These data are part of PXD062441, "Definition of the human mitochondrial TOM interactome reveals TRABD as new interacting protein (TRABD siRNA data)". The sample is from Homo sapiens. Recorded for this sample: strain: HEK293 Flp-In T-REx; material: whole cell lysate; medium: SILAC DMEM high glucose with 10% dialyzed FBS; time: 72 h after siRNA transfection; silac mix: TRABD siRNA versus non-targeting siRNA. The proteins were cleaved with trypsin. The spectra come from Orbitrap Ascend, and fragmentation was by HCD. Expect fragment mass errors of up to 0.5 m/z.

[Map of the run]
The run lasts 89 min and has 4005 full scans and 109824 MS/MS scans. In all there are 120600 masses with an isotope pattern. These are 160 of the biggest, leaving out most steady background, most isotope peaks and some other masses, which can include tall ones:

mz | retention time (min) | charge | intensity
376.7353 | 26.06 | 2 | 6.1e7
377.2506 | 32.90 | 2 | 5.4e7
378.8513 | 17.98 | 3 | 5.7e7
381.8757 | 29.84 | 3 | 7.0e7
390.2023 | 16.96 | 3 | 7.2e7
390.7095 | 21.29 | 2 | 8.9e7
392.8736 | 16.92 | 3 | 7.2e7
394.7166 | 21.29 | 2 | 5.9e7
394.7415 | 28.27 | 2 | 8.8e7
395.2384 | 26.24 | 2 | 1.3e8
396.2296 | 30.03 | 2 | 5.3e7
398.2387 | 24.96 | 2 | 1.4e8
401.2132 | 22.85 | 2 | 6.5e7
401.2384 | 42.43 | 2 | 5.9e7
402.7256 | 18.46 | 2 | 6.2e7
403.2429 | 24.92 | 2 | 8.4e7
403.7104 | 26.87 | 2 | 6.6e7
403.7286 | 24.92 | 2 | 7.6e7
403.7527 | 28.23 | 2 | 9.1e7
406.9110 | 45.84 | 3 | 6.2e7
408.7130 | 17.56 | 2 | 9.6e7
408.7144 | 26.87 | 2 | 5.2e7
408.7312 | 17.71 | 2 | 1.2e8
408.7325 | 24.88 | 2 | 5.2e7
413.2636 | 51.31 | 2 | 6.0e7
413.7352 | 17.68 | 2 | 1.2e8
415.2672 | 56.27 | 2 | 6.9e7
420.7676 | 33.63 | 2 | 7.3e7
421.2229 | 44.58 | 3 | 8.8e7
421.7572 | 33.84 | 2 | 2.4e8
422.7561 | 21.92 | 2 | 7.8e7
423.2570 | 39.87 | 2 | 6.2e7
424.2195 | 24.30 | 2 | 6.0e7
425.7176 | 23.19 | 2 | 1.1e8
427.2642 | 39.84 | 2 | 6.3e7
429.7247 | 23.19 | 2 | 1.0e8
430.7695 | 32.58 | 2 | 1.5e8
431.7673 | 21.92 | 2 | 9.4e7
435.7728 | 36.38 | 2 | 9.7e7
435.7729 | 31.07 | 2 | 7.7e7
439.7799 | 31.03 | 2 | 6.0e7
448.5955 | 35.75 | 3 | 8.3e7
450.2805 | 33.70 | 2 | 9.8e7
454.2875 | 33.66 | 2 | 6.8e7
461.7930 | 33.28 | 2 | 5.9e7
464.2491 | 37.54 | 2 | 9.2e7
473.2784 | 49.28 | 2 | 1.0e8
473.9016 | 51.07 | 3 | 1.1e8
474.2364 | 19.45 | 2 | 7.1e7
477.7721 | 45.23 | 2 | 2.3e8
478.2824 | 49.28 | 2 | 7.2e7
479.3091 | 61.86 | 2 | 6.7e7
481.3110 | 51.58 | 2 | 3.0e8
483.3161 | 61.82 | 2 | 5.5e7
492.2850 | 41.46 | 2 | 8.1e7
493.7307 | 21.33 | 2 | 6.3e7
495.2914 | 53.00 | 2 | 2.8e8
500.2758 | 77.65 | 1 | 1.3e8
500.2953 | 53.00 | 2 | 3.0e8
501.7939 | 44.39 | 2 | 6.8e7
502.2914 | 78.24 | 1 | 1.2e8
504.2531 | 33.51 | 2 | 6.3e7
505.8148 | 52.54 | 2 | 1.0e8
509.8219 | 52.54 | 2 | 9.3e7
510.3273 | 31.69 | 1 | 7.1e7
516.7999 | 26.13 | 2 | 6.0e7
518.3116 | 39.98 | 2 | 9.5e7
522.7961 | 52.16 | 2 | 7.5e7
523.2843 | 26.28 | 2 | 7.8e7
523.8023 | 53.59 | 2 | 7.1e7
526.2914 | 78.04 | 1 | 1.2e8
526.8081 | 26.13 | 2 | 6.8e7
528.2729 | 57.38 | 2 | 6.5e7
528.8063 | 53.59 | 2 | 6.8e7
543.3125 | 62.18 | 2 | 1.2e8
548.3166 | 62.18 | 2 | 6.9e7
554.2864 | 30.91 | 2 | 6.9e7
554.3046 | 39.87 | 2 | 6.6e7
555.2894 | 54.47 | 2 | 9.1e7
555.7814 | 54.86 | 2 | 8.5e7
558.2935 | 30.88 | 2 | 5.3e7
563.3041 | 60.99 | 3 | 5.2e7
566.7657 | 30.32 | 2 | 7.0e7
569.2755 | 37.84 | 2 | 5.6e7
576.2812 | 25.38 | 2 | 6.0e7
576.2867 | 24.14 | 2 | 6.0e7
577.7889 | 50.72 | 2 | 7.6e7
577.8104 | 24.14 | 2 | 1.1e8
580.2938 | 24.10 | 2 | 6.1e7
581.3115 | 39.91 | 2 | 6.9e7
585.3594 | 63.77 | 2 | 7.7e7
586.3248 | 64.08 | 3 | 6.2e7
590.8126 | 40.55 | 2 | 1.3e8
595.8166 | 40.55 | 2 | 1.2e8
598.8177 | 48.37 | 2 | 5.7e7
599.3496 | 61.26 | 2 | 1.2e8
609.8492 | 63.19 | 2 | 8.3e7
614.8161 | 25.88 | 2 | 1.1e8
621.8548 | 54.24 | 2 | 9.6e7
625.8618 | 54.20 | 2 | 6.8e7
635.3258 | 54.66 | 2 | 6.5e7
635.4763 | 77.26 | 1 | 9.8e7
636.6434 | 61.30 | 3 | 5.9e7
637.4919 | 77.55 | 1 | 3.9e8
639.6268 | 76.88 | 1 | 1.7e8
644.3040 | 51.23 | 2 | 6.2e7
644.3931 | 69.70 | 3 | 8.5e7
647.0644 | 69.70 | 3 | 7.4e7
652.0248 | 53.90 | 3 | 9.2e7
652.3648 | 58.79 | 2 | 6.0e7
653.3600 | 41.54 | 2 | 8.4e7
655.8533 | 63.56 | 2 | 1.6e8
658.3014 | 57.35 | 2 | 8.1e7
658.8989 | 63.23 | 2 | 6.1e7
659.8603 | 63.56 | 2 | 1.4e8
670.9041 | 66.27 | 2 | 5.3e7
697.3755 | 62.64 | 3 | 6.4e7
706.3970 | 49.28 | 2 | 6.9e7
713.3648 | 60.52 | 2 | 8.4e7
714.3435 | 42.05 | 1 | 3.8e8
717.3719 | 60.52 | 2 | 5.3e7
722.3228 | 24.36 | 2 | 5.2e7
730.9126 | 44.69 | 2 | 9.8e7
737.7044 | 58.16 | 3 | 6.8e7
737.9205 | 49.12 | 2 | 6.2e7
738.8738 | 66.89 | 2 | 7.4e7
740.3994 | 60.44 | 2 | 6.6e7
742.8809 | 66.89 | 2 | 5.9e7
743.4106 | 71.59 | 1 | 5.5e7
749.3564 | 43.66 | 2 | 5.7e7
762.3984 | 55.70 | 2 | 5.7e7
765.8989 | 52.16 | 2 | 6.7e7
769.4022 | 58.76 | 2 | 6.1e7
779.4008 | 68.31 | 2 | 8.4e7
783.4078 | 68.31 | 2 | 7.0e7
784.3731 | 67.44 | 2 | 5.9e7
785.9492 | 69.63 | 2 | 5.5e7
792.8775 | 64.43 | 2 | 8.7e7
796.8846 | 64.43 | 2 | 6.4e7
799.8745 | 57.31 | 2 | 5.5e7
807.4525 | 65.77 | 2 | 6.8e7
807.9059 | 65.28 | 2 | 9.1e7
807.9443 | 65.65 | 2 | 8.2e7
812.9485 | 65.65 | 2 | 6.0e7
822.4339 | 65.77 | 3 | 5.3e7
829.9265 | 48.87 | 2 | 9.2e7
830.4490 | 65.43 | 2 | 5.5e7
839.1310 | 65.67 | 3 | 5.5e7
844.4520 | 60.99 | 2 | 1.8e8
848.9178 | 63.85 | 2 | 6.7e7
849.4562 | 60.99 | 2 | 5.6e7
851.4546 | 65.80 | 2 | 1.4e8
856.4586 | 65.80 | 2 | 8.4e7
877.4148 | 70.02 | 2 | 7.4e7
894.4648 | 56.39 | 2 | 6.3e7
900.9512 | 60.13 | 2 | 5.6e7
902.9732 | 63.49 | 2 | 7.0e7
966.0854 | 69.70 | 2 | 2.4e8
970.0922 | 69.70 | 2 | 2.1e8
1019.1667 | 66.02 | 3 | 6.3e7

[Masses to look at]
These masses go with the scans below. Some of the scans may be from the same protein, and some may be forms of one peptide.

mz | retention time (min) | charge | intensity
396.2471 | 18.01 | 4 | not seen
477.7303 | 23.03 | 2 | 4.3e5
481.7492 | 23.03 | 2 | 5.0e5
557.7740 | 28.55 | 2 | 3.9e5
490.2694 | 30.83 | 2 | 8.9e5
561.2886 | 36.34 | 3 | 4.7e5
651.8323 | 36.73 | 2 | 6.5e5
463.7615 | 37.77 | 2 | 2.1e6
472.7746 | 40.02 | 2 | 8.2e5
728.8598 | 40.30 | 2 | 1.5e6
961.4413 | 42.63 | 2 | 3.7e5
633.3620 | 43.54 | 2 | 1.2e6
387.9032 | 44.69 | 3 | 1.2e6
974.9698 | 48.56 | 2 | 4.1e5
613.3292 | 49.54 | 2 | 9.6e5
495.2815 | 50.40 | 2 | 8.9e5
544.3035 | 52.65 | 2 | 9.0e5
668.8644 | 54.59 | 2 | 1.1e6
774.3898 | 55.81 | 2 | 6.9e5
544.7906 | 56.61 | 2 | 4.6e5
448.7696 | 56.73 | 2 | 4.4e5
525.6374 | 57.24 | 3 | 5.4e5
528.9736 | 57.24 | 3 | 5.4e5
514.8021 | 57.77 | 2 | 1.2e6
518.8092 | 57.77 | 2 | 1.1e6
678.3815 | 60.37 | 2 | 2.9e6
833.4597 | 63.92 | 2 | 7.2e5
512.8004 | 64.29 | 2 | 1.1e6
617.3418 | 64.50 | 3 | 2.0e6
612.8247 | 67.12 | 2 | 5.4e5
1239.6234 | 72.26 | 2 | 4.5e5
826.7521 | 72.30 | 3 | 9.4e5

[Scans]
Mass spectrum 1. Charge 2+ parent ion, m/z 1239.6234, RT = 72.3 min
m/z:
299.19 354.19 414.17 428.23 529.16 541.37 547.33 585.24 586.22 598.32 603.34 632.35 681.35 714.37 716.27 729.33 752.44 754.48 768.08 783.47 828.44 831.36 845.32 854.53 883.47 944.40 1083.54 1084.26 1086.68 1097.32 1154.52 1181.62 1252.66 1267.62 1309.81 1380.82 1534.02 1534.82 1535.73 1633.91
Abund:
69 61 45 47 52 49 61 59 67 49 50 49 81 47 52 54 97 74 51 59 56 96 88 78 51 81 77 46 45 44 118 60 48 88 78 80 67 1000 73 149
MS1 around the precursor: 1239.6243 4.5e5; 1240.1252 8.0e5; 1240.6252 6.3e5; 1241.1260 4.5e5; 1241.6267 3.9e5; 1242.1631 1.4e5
Call: NAIDDGC[+57.0215]VVPGAGAVEVAMAEALIK[+8.0142]
Confidence: secure
Fragment assignments:
ion	m/z
b3	299.19
b4	414.17
b5	529.16
b6	586.22
b7-NH3	729.33
y16++	768.08
y7	783.47
b8-NH3	828.44
b8	845.32
y8	854.53
b9	944.40
y11	1181.62
y12	1252.66
y13	1309.81
y14	1380.82
y16	1534.82
y16 iso1	1535.73
y17	1633.91

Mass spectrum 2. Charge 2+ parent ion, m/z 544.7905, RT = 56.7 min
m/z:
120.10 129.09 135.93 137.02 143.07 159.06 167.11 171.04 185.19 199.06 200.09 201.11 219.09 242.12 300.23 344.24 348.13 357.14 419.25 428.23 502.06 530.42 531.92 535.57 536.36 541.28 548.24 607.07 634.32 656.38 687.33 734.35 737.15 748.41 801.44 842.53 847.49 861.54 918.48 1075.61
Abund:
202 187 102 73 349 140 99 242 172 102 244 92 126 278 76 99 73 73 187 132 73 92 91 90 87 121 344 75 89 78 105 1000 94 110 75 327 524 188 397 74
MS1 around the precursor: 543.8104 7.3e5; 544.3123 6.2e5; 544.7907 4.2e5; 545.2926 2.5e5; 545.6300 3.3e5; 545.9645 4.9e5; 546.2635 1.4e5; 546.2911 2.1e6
Call: GLALWEAYR[+10.0083]
Confidence: secure
Fragment assignments:
ion	m/z
a2	143.07
W immonium	159.06
y1-H2O	167.11
b2	171.04
y1	185.19
b3	242.12
y2	348.13
y3	419.25
b5	541.28
y4	548.24
y5	734.35
y6	847.49
y7	918.48

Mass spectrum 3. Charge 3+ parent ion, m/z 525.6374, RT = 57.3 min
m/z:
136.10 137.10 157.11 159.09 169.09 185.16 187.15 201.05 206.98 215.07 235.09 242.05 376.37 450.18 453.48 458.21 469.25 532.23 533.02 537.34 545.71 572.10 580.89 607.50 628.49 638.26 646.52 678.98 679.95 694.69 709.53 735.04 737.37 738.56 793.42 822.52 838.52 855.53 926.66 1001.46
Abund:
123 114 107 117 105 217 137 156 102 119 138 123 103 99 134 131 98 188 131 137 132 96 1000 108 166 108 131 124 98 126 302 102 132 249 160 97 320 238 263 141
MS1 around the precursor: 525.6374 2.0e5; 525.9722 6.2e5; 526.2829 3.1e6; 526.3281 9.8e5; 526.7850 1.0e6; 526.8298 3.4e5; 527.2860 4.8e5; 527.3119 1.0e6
Call: VSLDPHAQVAVGILR
Confidence: secure
Fragment assignments:
ion	m/z
y1-H2O	157.11
a2	159.09
b2-H2O	169.09
b2	187.15
y10++	532.23
y11++	580.89
y6	628.49
y12++	638.26
y14++	738.56
y8-NH3	838.52
y8	855.53
y9	926.66

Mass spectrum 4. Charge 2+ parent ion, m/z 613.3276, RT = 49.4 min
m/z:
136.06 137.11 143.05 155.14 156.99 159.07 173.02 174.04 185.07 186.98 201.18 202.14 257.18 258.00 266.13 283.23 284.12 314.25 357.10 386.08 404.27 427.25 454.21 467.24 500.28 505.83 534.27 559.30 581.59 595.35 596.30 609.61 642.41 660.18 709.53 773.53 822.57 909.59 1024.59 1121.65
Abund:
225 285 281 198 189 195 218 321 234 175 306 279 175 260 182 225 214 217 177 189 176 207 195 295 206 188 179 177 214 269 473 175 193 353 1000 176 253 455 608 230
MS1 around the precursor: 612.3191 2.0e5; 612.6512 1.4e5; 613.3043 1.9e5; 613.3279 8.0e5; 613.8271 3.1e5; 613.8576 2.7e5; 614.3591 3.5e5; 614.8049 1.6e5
Call: NSDSILEAIQK[+8.0142]
Confidence: secure
Fragment assignments:
ion	m/z
y1-H2O	137.11
y1	155.14
a2	174.04
b2-NH3	185.07
b2	202.14
y2-NH3	266.13
y2	283.23
b4-H2O	386.08
b4	404.27
y4	467.24
b5-NH3	500.28
y5	596.30
y6	709.53
y7	822.57
y8	909.59
y9	1024.59

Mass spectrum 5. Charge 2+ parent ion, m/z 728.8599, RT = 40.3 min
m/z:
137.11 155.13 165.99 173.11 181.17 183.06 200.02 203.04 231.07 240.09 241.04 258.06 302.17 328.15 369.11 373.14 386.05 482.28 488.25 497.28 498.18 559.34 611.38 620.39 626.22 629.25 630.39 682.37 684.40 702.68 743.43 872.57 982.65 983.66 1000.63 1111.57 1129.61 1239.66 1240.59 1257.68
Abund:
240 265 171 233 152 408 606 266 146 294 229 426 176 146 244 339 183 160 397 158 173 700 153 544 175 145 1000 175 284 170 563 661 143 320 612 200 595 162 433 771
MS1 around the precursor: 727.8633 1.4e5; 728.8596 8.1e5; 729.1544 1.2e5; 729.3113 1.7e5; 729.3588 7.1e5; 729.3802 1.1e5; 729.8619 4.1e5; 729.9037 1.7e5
Call: AQQEQELAADAFK[+8.0142]
Confidence: secure
Fragment assignments:
ion	m/z
y1-H2O	137.11
y1	155.13
b2-NH3	183.06
b2	200.02
y2	302.17
b3	328.15
y3	373.14
y4	488.25
y5	559.34
y11++	629.25
y6	630.39
y12-H2O++	684.40
y7	743.43
y8	872.57
y9	1000.63
y10-H2O	1111.57
y10	1129.61
y11-H2O	1239.66
y11-NH3	1240.59
y11	1257.68

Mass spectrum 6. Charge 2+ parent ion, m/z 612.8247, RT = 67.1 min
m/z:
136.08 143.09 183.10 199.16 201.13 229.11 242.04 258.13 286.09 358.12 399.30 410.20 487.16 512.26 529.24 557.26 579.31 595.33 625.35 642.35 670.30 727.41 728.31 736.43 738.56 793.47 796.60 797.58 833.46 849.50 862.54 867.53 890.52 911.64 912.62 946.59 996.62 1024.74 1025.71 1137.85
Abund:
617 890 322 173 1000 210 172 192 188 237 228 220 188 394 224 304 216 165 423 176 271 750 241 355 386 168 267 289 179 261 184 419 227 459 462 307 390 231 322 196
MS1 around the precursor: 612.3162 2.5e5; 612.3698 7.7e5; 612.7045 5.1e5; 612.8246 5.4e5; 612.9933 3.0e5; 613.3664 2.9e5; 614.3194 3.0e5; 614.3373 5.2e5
Call: DIEEIIDELK[+8.0142]
Confidence: secure
Fragment assignments:
ion	m/z
a2	201.13
b2	229.11
b3	358.12
b4	487.16
y4	512.26
y5	625.35
y6	738.56
y7-H2O	849.50
y7	867.53
y8	996.62

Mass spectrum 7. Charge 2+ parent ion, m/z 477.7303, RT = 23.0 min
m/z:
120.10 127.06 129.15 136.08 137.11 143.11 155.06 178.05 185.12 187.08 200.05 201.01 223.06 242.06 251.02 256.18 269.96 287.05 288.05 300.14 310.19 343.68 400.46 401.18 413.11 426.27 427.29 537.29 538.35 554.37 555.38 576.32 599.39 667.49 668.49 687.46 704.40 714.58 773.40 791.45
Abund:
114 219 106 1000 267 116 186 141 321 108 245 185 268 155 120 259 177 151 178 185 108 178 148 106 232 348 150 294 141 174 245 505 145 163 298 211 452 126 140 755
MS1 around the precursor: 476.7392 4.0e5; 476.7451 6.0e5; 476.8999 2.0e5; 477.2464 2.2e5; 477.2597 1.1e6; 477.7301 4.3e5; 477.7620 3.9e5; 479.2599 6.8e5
Call: YSQYLDR[+10.0083]
Confidence: secure
Fragment assignments:
ion	m/z
y1	185.12
a2	223.06
b2	251.02
y2	300.14
y3	413.11
y4	576.32
y5	704.40
y6-H2O	773.40
y6	791.45

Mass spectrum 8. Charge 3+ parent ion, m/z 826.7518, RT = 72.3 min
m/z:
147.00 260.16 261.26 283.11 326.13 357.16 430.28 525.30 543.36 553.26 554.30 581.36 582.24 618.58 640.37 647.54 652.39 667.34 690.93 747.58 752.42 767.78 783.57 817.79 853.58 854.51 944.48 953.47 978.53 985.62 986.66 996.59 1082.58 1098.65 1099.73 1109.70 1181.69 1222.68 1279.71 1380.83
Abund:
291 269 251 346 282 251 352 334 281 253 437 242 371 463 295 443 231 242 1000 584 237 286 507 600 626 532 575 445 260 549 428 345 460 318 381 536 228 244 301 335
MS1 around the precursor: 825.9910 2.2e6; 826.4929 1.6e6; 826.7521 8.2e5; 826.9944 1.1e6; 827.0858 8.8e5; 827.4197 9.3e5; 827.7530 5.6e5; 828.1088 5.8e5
The same neutral mass as scan 1, at another charge and at about the same time. The peaks in common include that scan's b9, y7, y11, y14 and y16++.
Call: NAIDDGC[+57.0215]VVPGAGAVEVAMAEALIK[+8.0142]
Confidence: probable
Fragment assignments:
ion	m/z
y5	581.36
b14-H2O++	640.37
y6	652.39
y14++	690.93
y16++	767.78
y7	783.57
y17++	817.79
b9	944.48
y9	953.47
y10	1082.58
b11	1098.65
y11	1181.69
y14	1380.83

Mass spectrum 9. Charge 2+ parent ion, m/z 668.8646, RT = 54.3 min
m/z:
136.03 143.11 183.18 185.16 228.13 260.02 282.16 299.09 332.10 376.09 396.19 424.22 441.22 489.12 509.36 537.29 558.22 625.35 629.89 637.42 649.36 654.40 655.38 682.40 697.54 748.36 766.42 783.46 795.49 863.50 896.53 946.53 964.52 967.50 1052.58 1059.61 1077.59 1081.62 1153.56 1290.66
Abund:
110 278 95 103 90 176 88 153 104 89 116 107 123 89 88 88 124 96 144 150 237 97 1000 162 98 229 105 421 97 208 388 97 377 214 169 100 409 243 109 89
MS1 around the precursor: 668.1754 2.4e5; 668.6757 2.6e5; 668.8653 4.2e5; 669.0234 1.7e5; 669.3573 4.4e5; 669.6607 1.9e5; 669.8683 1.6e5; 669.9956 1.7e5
Call: AALNALQPPEFR[+10.0083]
Confidence: secure
Fragment assignments:
ion	m/z
b2	143.11
y1	185.16
a3	228.13
y2	332.10
b5-NH3	424.22
b5	441.22
b6-NH3	537.29
y4	558.22
y5-H2O	637.42
a7	654.40
y5	655.38
b7	682.40
y6-NH3	766.42
y6	783.46
y7	896.53
y8	967.50
y9	1081.62

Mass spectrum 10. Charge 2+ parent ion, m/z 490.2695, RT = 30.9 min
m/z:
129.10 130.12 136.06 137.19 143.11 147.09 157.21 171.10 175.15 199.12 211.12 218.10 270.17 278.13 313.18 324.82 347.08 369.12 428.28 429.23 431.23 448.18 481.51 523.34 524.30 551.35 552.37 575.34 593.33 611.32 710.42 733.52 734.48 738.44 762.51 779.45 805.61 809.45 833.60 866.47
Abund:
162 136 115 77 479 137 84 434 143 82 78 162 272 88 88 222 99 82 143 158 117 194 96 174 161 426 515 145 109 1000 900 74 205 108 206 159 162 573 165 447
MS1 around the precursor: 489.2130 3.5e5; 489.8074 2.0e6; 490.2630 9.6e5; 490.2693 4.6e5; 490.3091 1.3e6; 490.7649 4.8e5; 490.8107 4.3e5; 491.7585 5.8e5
Call: LGAYYVTGK[+8.0142]
Confidence: secure
Fragment assignments:
ion	m/z
Y immonium	136.06
a2	143.11
b2	171.10
y3	313.18
parent-H2O++	481.51
y5	575.34
y6	738.44
y7	809.45
y8	866.47

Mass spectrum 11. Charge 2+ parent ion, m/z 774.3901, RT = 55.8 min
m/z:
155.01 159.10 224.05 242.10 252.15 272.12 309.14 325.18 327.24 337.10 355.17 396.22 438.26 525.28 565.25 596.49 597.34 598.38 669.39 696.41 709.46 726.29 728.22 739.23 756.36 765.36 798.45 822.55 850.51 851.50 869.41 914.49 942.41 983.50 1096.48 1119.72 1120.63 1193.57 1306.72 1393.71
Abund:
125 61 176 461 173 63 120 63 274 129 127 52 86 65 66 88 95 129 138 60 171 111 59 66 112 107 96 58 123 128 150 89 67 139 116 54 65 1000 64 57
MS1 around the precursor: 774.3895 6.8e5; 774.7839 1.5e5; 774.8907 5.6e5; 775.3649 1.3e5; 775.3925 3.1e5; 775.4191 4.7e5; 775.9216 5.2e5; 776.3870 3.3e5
Call: PGSLPLNAEAC[+57.0215]WPK[+8.0142]
Confidence: secure
Fragment assignments:
ion	m/z
b2 or y1	155.01
W immonium	159.10
b3-H2O	224.05
b3	242.10
y2	252.15
a4	327.24
b4-H2O	337.10
b4	355.17
y3	438.26
b6	565.25
y10++	597.34
y4	598.38
y5	669.39
y13++	726.29
parent-H2O++	765.36
y6	798.45
a9	851.50
y7	869.41
y8	983.50
y9	1096.48
y10	1193.57
y11	1306.72

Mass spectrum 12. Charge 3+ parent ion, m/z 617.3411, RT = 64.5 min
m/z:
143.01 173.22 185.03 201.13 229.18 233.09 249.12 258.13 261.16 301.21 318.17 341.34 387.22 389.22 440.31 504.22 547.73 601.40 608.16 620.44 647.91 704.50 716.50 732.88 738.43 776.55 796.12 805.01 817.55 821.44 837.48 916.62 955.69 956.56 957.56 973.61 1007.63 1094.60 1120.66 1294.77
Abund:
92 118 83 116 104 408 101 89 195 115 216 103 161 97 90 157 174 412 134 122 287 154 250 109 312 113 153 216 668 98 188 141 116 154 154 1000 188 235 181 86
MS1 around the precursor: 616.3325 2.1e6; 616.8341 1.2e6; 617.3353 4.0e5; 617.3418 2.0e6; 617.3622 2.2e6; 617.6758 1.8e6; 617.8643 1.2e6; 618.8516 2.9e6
Call: AGLGSGLSLSGLVHPELSR
Confidence: secure
Fragment assignments:
ion	m/z
y5++	301.21
y4 or y9++	504.22
y10++ or b13-H2O++	547.73
y5	601.40
y12++	647.91
y13++	704.50
y14++	732.88
y6	738.43
y15++	776.55
y16-H2O++	796.12
y16++	805.01
y7	837.48
y9	1007.63
y10	1094.60
y12	1294.77

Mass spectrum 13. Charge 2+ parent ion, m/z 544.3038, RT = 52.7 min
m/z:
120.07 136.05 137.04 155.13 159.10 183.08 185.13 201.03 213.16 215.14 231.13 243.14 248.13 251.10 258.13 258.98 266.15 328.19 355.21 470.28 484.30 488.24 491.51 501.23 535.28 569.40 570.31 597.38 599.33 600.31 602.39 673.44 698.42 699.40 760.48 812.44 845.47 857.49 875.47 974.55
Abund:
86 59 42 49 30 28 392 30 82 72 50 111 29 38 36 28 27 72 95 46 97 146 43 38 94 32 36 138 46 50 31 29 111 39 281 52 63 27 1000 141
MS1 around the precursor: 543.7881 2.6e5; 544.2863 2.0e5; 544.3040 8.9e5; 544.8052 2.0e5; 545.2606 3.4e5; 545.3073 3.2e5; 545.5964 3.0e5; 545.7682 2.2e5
Call: LVDYLEGIR[+10.0083]
Confidence: secure
Fragment assignments:
ion	m/z
Y immonium	136.05
y1	185.13
b2	213.16
b3	328.19
y3	355.21
y4	484.30
y8++	488.24
parent-H2O++	535.28
y5	597.38
y6	760.48
y7-H2O	857.49
y7	875.47
y8	974.55

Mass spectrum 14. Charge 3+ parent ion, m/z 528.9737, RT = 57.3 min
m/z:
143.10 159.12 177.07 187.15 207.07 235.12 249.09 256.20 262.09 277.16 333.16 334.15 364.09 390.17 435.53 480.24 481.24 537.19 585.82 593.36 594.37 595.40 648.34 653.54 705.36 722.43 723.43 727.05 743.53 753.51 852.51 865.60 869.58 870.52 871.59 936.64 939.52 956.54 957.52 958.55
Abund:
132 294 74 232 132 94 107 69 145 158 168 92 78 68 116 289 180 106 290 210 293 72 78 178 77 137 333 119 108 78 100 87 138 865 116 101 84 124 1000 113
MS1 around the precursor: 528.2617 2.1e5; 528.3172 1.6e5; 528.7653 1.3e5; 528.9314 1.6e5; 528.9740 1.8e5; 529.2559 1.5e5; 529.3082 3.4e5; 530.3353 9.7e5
Compared with scan 3, this peptide measures about 10.01 Da heavier. Shared peaks include scan 3's b2. Shifted by that mass, divided by the ion's charge: that scan's y8 to 865.60, y9 to 936.64, y10++ to 537.19, y11++ to 585.82, y14++ to 743.53.
Call: VSLDPHAQVAVGILR[+10.0083]
Confidence: favoured
Fragment assignments:
ion	m/z
a2	159.12
b2	187.15
y10++	537.19
y11++	585.82
y14++	743.53
y8	865.60
y9	936.64

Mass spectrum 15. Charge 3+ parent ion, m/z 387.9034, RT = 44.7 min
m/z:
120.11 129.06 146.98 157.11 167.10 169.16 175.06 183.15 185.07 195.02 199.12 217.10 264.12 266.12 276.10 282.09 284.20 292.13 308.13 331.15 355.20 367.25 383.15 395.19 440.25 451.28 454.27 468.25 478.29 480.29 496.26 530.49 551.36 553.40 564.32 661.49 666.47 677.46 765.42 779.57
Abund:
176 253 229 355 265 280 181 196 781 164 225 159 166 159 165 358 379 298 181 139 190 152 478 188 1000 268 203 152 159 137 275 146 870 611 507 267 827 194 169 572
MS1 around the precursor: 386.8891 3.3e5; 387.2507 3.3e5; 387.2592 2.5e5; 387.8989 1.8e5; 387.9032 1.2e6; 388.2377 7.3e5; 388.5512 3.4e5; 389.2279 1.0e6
Call: TSGHLLLGVVR[+10.0083]
Confidence: secure
Fragment assignments:
ion	m/z
y1-H2O	167.10
y1	185.07
y2	284.20
a4	355.20
b4	383.15
y4	440.25
b10-H2O++	480.29
b5	496.26
y5	553.40
y6	666.47
y7	779.57

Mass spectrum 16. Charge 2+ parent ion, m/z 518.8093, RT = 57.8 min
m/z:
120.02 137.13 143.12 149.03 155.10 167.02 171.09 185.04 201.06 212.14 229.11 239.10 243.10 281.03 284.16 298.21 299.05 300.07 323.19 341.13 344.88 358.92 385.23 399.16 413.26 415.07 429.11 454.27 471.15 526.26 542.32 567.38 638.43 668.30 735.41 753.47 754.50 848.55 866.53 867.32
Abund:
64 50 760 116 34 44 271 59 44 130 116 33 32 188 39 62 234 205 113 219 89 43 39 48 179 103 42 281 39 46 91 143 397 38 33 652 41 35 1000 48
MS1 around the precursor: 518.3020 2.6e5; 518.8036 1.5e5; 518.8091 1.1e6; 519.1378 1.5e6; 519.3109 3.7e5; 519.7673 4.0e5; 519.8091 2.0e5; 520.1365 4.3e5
Call: AVLDALLEGK[+8.0142]
Confidence: secure
Fragment assignments:
ion	m/z
y1-H2O	137.13
a2	143.12
y1	155.10
b2	171.09
y2	212.14
b3	284.16
y3-H2O	323.19
y3	341.13
b4	399.16
y4	454.27
y5	567.38
y6	638.43
y7-H2O	735.41
y7	753.47
y7 iso1	754.50
y8-H2O	848.55
y8	866.53

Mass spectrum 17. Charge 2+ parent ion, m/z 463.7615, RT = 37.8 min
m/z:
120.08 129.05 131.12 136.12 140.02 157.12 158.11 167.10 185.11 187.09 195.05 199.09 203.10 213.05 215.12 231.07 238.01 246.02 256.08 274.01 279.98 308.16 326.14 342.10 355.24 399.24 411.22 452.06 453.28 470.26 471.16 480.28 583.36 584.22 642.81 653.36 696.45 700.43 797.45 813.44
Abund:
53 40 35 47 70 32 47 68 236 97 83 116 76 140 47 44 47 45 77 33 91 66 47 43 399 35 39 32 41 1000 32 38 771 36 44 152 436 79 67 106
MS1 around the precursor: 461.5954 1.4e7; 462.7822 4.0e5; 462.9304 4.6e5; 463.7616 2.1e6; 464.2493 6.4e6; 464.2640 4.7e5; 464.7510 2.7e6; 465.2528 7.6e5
Call: ETLIDVAR[+10.0083]
Confidence: secure
Fragment assignments:
ion	m/z
y1-H2O	167.10
y1	185.11
a2	203.10
b2-H2O	213.05
b2	231.07
y2	256.08
b3-H2O	326.14
y3	355.24
y7++	399.24
y4-NH3	453.28
y4	470.26
y4 iso1	471.16
y5	583.36
y5 iso1	584.22
b6-H2O	653.36
y6	696.45
y7	797.45

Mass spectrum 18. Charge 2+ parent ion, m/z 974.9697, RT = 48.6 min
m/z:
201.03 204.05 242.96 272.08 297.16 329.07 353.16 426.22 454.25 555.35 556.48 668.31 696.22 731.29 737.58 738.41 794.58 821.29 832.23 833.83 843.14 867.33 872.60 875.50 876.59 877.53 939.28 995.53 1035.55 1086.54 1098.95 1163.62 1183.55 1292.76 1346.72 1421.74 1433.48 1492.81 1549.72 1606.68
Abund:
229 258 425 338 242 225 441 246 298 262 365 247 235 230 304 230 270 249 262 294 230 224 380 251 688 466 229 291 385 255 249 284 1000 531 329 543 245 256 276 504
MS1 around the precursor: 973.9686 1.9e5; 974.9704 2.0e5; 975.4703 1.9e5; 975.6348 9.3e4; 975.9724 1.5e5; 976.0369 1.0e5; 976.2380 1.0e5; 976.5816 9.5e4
Call: AAEAGGAEEQYGFLTTPTK[+8.0142]
Confidence: secure
Fragment assignments:
ion	m/z
b3	272.08
y3	353.16
y4	454.25
y5	555.35
y6	668.31
y8	872.60
y9	1035.55
y10	1163.62
y11	1292.76
y12	1421.74
y13	1492.81
y14	1549.72
y15	1606.68

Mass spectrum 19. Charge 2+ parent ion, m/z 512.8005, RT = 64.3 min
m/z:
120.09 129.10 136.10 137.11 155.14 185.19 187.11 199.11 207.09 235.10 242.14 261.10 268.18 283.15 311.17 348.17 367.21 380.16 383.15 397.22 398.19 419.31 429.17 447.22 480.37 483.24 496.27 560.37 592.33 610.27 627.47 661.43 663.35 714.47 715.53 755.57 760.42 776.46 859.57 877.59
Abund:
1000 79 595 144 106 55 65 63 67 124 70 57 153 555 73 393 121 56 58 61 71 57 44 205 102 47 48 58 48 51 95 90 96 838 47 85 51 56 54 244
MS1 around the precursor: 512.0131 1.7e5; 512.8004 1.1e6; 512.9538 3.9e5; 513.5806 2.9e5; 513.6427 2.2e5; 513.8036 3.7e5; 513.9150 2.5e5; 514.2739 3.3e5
Call: FYSFLVLK[+8.0142]
Confidence: secure
Fragment assignments:
ion	m/z
Y immonium	136.10
y1	155.14
y2	268.18
a2	283.15
b2	311.17
y3	367.21
b3-H2O	380.16
b3	398.19
y4	480.37
y5	627.47
y6	714.47
y6 iso1	715.53
y7-H2O	859.57
y7	877.59

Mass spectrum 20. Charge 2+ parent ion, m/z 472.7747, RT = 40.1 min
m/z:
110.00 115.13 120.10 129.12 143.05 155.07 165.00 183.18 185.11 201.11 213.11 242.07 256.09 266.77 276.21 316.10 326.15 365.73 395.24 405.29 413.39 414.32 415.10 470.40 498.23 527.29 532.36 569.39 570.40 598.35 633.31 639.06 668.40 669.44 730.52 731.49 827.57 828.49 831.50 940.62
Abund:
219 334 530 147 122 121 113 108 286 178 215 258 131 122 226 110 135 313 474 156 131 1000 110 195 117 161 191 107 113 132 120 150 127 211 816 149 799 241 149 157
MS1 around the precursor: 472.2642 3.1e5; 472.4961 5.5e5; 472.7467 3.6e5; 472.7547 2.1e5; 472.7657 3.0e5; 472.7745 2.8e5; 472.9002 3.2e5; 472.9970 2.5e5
Call: ITAFVVER[+10.0083]
Confidence: probable
Fragment assignments:
ion	m/z
F immonium	120.10
y1	185.11
y6++	365.73
y3-H2O	395.24
y3	413.39
b5	532.36
y6	730.52
y6 iso1	731.49
y7	831.50

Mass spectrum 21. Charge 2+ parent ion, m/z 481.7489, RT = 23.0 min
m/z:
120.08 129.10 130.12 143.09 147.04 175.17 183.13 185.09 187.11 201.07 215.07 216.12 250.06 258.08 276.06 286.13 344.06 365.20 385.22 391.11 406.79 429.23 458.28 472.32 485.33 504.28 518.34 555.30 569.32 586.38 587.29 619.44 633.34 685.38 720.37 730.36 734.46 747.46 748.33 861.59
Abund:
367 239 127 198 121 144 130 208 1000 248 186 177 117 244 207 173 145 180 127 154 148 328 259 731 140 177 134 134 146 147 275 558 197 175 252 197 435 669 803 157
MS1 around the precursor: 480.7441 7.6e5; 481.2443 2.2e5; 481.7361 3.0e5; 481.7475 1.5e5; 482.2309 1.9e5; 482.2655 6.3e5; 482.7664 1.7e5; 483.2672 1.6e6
Call: TNQFSVTR[+10.0083]
Confidence: secure
Fragment assignments:
ion	m/z
F immonium	120.08
y1	185.09
b2	216.12
y2	286.13
b3	344.06
y3	385.22
y4	472.32
y5	619.44
y6-NH3	730.36
y6	747.46
y7	861.59

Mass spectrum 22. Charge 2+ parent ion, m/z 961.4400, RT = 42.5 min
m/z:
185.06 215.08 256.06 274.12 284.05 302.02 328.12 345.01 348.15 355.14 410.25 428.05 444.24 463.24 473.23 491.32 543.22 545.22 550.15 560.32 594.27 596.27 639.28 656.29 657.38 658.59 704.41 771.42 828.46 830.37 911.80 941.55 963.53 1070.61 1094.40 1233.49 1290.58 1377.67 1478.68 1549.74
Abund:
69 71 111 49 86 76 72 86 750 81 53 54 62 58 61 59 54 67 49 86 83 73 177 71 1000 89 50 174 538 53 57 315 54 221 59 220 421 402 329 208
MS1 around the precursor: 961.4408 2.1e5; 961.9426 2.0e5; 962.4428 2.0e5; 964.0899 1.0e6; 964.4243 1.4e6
Call: VDSAATSGYEIGNPPDYR[+10.0083]
Confidence: secure
Fragment assignments:
ion	m/z
y1	185.06
b2	215.08
a3	274.12
b3-H2O	284.05
b3	302.02
y2	348.15
b4-H2O	355.14
b5	444.24
y3	463.24
y4-NH3	543.22
b6	545.22
y4	560.32
y5-H2O	639.28
y5	657.38
y6	771.42
y7	828.46
y17++	911.80
y8	941.55
b10-H2O	963.53
y9	1070.61
b11	1094.40
y10	1233.49
y11	1290.58
y12	1377.67
y13	1478.68
y14	1549.74

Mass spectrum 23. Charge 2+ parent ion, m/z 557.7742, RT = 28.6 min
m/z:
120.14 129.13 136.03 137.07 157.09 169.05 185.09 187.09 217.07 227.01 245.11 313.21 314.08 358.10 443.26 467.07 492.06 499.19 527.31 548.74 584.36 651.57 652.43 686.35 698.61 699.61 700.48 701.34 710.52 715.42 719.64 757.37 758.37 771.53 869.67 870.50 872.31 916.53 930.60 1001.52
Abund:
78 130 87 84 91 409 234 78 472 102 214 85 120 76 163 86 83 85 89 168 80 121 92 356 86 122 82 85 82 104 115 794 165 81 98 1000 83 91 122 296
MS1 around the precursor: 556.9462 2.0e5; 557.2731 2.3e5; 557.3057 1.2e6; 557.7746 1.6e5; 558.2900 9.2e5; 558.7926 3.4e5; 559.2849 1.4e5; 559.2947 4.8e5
Call: LMLAQDEER[+10.0083]
Confidence: secure
Fragment assignments:
ion	m/z
y1	185.09
a2	217.07
b2	245.11
y2	314.08
b3	358.10
y3	443.26
parent-H2O++	548.74
y5	686.35
y6	757.37
y6 iso1	758.37
y7	870.50
b8	930.60
y8	1001.52

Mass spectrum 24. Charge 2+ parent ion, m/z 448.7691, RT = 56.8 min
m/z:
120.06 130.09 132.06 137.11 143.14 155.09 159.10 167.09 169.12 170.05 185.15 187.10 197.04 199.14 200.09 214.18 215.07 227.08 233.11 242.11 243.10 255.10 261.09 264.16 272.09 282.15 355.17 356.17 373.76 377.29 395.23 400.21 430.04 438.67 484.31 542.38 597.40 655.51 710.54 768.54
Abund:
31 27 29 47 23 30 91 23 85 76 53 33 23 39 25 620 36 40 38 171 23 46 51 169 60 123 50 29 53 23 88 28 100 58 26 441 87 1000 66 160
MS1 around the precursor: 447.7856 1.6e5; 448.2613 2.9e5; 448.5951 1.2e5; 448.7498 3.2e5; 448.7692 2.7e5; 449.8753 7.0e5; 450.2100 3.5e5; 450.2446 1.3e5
Call: WLLELSK[+8.0142]
Confidence: secure
Fragment assignments:
ion	m/z
y1-H2O	137.11
y1	155.09
y2	242.11
a2	272.09
b2-H2O	282.15
y3	355.17
b3-H2O	395.23
y4	484.31
b4	542.38
y5	597.40
b5	655.51
y6	710.54

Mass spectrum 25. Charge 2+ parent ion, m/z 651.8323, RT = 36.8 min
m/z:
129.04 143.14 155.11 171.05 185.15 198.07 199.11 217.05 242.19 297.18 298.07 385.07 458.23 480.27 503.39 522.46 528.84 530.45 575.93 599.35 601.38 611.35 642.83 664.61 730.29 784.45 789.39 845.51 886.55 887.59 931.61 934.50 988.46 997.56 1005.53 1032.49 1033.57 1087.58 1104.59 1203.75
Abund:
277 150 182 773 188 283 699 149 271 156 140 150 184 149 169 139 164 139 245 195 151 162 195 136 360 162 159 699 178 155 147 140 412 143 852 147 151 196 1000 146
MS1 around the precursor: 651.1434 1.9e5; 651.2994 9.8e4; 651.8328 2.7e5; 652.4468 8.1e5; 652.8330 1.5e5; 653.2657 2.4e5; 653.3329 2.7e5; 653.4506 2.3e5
Call: VVVC[+57.0215]DNGTGFVK[+8.0142]
Confidence: secure
Fragment assignments:
ion	m/z
y1	155.11
a2	171.05
b2	199.11
y4 or b4	458.23
y9++	503.39
y6-NH3	599.35
parent-H2O++	642.83
y7	730.29
y8	845.51
y9-NH3	988.46
y9	1005.53
b10-NH3	1032.49
y10-NH3	1087.58
y10	1104.59
y11	1203.75

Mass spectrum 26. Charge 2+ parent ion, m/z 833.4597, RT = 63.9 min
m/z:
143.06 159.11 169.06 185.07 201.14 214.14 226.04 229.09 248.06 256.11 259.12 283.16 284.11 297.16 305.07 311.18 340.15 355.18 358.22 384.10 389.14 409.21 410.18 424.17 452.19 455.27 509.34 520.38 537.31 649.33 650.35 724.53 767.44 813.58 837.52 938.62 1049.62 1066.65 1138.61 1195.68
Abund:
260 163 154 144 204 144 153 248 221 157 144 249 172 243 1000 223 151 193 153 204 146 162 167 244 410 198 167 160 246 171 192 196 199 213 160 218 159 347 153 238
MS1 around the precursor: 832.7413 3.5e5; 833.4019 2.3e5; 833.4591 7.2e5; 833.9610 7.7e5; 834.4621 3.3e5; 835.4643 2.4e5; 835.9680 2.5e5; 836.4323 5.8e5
Call: VEEEIQTLSQVLAAK[+8.0142]
Confidence: secure
Fragment assignments:
ion	m/z
a2	201.14
y2	226.04
b2	229.09
y3	297.16
b3-H2O	340.15
b3	358.22
y4	410.18
y5	509.34
y7	724.53
y8	837.52
y9	938.62
y10-NH3	1049.62
y10	1066.65

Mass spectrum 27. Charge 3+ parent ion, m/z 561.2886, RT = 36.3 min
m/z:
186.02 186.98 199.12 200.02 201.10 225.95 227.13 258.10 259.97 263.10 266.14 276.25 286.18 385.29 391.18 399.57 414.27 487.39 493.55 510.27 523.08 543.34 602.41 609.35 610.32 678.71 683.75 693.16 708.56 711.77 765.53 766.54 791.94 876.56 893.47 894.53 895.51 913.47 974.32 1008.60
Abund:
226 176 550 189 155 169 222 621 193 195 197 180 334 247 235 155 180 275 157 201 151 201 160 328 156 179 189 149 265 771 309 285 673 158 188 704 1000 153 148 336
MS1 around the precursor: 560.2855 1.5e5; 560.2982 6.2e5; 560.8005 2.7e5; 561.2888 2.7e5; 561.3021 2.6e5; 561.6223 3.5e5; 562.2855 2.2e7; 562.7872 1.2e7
Call: VC[+57.0215]GDSDK[+8.0142]GFVVINQK[+8.0142]
Confidence: secure
Fragment assignments:
ion	m/z
y3++	199.12
b2	259.97
y2-NH3	266.14
b8++	414.27
y4	510.27
y5	609.35
y5 iso1	610.32
y12++	683.75
y6	708.56
y13++	711.77
y14++	791.94
b9	974.32

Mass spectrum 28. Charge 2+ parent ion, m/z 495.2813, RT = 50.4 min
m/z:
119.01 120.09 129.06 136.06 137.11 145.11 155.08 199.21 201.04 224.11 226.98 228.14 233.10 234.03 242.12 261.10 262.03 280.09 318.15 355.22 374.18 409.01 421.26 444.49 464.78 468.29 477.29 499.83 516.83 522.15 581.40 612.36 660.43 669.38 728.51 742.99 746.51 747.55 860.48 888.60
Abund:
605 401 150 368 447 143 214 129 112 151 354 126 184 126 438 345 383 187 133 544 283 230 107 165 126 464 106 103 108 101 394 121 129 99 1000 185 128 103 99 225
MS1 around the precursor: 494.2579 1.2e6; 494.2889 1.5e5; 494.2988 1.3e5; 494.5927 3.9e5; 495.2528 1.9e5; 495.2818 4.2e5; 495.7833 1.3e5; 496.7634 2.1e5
Call: TC[+57.0215]FIILSK[+8.0142]
Confidence: secure
Fragment assignments:
ion	m/z
F immonium	120.09
y1-H2O	137.11
y1	155.08
y2-H2O	224.11
y2	242.12
b2	262.03
y3	355.22
b3	409.01
y4	468.29
b4	522.15
y5	581.40
y6	728.51
y7	888.60

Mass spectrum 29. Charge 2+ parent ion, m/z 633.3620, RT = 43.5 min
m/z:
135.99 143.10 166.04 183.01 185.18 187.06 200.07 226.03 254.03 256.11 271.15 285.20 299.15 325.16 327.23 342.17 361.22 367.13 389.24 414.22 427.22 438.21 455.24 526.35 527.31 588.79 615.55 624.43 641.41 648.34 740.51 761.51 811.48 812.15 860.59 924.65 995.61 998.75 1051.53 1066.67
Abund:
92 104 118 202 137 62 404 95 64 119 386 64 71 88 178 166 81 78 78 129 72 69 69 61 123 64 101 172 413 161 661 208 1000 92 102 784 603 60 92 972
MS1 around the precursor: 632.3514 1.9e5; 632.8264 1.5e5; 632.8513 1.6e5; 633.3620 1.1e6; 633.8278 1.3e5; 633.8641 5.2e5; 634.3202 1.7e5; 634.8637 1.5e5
Call: AQAALAVNISAAR[+10.0083]
Confidence: secure
Fragment assignments:
ion	m/z
b2-NH3	183.01
y1	185.18
b2	200.07
b3-NH3	254.03
y2	256.11
b3	271.15
b4-NH3	325.16
y3	327.23
b4	342.17
y4	414.22
a5	427.22
b5-NH3	438.21
b5	455.24
b6	526.35
y5	527.31
y12-H2O++	588.79
parent-H2O++	624.43
y6	641.41
y7	740.51
y8	811.48
y9	924.65
y10	995.61
y11	1066.67

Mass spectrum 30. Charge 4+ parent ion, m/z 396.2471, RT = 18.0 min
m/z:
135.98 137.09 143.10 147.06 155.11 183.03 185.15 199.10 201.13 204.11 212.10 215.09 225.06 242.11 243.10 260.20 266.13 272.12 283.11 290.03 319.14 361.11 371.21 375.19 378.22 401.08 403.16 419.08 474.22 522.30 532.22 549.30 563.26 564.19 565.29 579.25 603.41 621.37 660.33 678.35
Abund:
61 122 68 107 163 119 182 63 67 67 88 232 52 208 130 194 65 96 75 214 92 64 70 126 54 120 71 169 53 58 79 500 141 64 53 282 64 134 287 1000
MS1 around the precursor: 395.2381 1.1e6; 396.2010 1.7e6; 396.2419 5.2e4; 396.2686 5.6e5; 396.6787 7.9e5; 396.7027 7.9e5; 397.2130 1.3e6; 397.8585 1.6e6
Call: AVLAPLIALVYSVPR
Confidence: probable
Fragment assignments:
ion	m/z
Y immonium	135.98
a2	143.10
b3-H2O	266.13
y2	272.12
y3	371.21
b8++	375.19
b11++	563.26
y5-H2O	603.41
y5	621.37
b7-H2O	660.33
b7	678.35

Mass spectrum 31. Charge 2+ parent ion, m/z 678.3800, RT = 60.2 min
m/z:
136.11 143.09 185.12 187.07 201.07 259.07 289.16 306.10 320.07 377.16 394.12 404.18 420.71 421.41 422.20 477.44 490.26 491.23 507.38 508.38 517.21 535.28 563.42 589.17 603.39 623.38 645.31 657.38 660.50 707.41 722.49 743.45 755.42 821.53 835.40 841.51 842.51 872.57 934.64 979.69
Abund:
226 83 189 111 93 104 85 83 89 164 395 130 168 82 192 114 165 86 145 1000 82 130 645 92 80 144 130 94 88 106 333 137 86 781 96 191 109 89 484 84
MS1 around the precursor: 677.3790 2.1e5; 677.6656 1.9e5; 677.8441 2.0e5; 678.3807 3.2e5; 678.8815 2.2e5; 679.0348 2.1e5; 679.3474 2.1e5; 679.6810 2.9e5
Call: SGGGYIVVDPILR[+10.0083]
Confidence: secure
Fragment assignments:
ion	m/z
Y immonium	136.11
y1	185.12
b4	259.07
a5	394.12
b5-H2O	404.18
b5	422.20
y4	508.38
b6-H2O	517.21
b6	535.28
y5	623.38
y6	722.49
y7	821.53
y8	934.64

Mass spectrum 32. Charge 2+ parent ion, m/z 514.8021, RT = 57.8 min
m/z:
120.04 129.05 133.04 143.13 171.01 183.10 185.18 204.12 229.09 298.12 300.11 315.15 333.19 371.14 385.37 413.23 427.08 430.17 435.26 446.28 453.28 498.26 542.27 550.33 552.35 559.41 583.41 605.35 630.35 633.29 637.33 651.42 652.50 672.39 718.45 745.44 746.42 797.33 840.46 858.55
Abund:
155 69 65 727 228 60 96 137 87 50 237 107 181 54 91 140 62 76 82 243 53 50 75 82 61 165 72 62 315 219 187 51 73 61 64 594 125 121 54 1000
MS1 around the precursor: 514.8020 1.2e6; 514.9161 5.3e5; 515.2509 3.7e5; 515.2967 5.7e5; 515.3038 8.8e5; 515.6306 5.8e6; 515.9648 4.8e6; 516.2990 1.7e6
Compared with scan 16, this peptide measures about 8.01 Da lighter. Shared peaks include scan 16's b2. Shifted by that mass: scan 16's y2 to 204.12, y3 to 333.19, y4 to 446.28, y5 to 559.41, y6 to 630.35.
Call: AVLDALLEGK
Confidence: secure
Fragment assignments:
ion	m/z
y1-H2O	129.05
a2	143.13
b2	171.01
y2	204.12
y3-H2O	315.15
y3	333.19
a4	371.14
y4	446.28
b5-NH3	453.28
y5-NH3	542.27
y5	559.41
b6	583.41
y6	630.35
y7	745.44
y7 iso1	746.42
y8-H2O	840.46
y8	858.55

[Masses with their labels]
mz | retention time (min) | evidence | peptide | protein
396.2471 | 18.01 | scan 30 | AVLAPLIALVYSVPR | TMX2
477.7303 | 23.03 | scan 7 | YSQYLDR[+10.0083] | SART3
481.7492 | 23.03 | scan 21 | TNQFSVTR[+10.0083] | ERGIC3
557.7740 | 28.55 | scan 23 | LMLAQDEER[+10.0083] | XPOT
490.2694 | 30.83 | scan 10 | LGAYYVTGK[+8.0142] | COA7
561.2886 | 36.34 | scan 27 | VC[+57.0215]GDSDK[+8.0142]GFVVINQK[+8.0142] | CCT6A
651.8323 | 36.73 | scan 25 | VVVC[+57.0215]DNGTGFVK[+8.0142] | ACTR2
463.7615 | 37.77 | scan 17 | ETLIDVAR[+10.0083] | CCT6A
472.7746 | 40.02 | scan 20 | ITAFVVER[+10.0083] | ACADVL
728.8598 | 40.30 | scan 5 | AQQEQELAADAFK[+8.0142] | PRKCSH
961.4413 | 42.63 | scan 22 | VDSAATSGYEIGNPPDYR[+10.0083] | ACP1
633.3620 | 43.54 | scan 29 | AQAALAVNISAAR[+10.0083] | CCT6A
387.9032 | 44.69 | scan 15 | TSGHLLLGVVR[+10.0083] | RAD21 (or a close relative)
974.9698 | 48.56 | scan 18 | AAEAGGAEEQYGFLTTPTK[+8.0142] | MAP1B
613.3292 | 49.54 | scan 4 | NSDSILEAIQK[+8.0142] | NDUFV2
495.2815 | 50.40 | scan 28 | TC[+57.0215]FIILSK[+8.0142] | XPOT
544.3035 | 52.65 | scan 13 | LVDYLEGIR[+10.0083] | COA7
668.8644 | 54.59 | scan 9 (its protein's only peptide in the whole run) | AALNALQPPEFR[+10.0083] | VMA21 (rests on one peptide)
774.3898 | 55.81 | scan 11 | PGSLPLNAEAC[+57.0215]WPK[+8.0142] | HMGCS1
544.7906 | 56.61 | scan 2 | GLALWEAYR[+10.0083] | SART3
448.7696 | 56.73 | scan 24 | WLLELSK[+8.0142] | AGL
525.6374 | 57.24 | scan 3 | VSLDPHAQVAVGILR | AGL
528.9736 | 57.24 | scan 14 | VSLDPHAQVAVGILR[+10.0083] (uncertain) | AGL, if the peptide is right
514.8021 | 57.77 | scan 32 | AVLDALLEGK | MAP1B (or a close relative)
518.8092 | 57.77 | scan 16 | AVLDALLEGK[+8.0142] | MAP1B (or a close relative)
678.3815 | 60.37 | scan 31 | SGGGYIVVDPILR[+10.0083] | AGL
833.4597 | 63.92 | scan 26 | VEEEIQTLSQVLAAK[+8.0142] | TPD52
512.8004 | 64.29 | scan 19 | FYSFLVLK[+8.0142] | RAD21 (or a close relative)
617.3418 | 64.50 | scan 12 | AGLGSGLSLSGLVHPELSR | ACADVL
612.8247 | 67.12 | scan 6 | DIEEIIDELK[+8.0142] | NDUFV2
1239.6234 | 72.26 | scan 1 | NAIDDGC[+57.0215]VVPGAGAVEVAMAEALIK[+8.0142] | CCT6A
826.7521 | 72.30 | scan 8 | NAIDDGC[+57.0215]VVPGAGAVEVAMAEALIK[+8.0142] | CCT6A

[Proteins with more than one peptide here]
- Scans 1, 8, 17, 27 and 29: 4 peptides of T-complex protein 1 subunit zeta (CCT6A, P40227). These scans cover residues 16-28, 146-153, 281-295 and 400-424 of its 531 residues.
- Scans 2 and 7: 2 peptides of Spliceosome associated factor 3, U4/U6 recycling protein (SART3, Q15020). These scans cover residues 224-232 and 350-356 of its 963 residues.
- Scans 3, 24 and 31: 3 peptides of Glycogen debranching enzyme (AGL, P35573). These scans cover residues 102-114, 850-864 and 1296-1302 of its 1532 residues. Scan 14 may belong here too.
- Scans 4 and 6: 2 peptides of NADH dehydrogenase [ubiquinone] flavoprotein 2, mitochondrial (NDUFV2, P19404). These scans cover residues 144-154 and 200-209 of its 249 residues.
- Scans 10 and 13: 2 peptides of Cytochrome c oxidase assembly factor 7 (COA7, Q96BR5). These scans cover residues 40-48 and 74-82 of its 231 residues.
- Scans 12 and 20: 2 peptides of Very long-chain specific acyl-CoA dehydrogenase, mitochondrial (ACADVL, P49748). These scans cover residues 279-286 and 513-531 of its 655 residues.
- Scans 15 and 19: 2 peptides of Double-strand-break repair protein rad21 homolog (RAD21, O60216). These scans cover residues 55-65 and 597-604 of its 631 residues. Each could also come from a close relative.
- Scans 16, 18 and 32: 2 peptides of Microtubule-associated protein 1B (MAP1B, P46821). These scans cover residues 1052-1070 and 2400-2409 of its 2468 residues. 1 of the peptides could also come from a close relative.
- Scans 23 and 28: 2 peptides of Exportin-T (XPOT, O43592). These scans cover residues 635-643 and 844-851 of its 962 residues.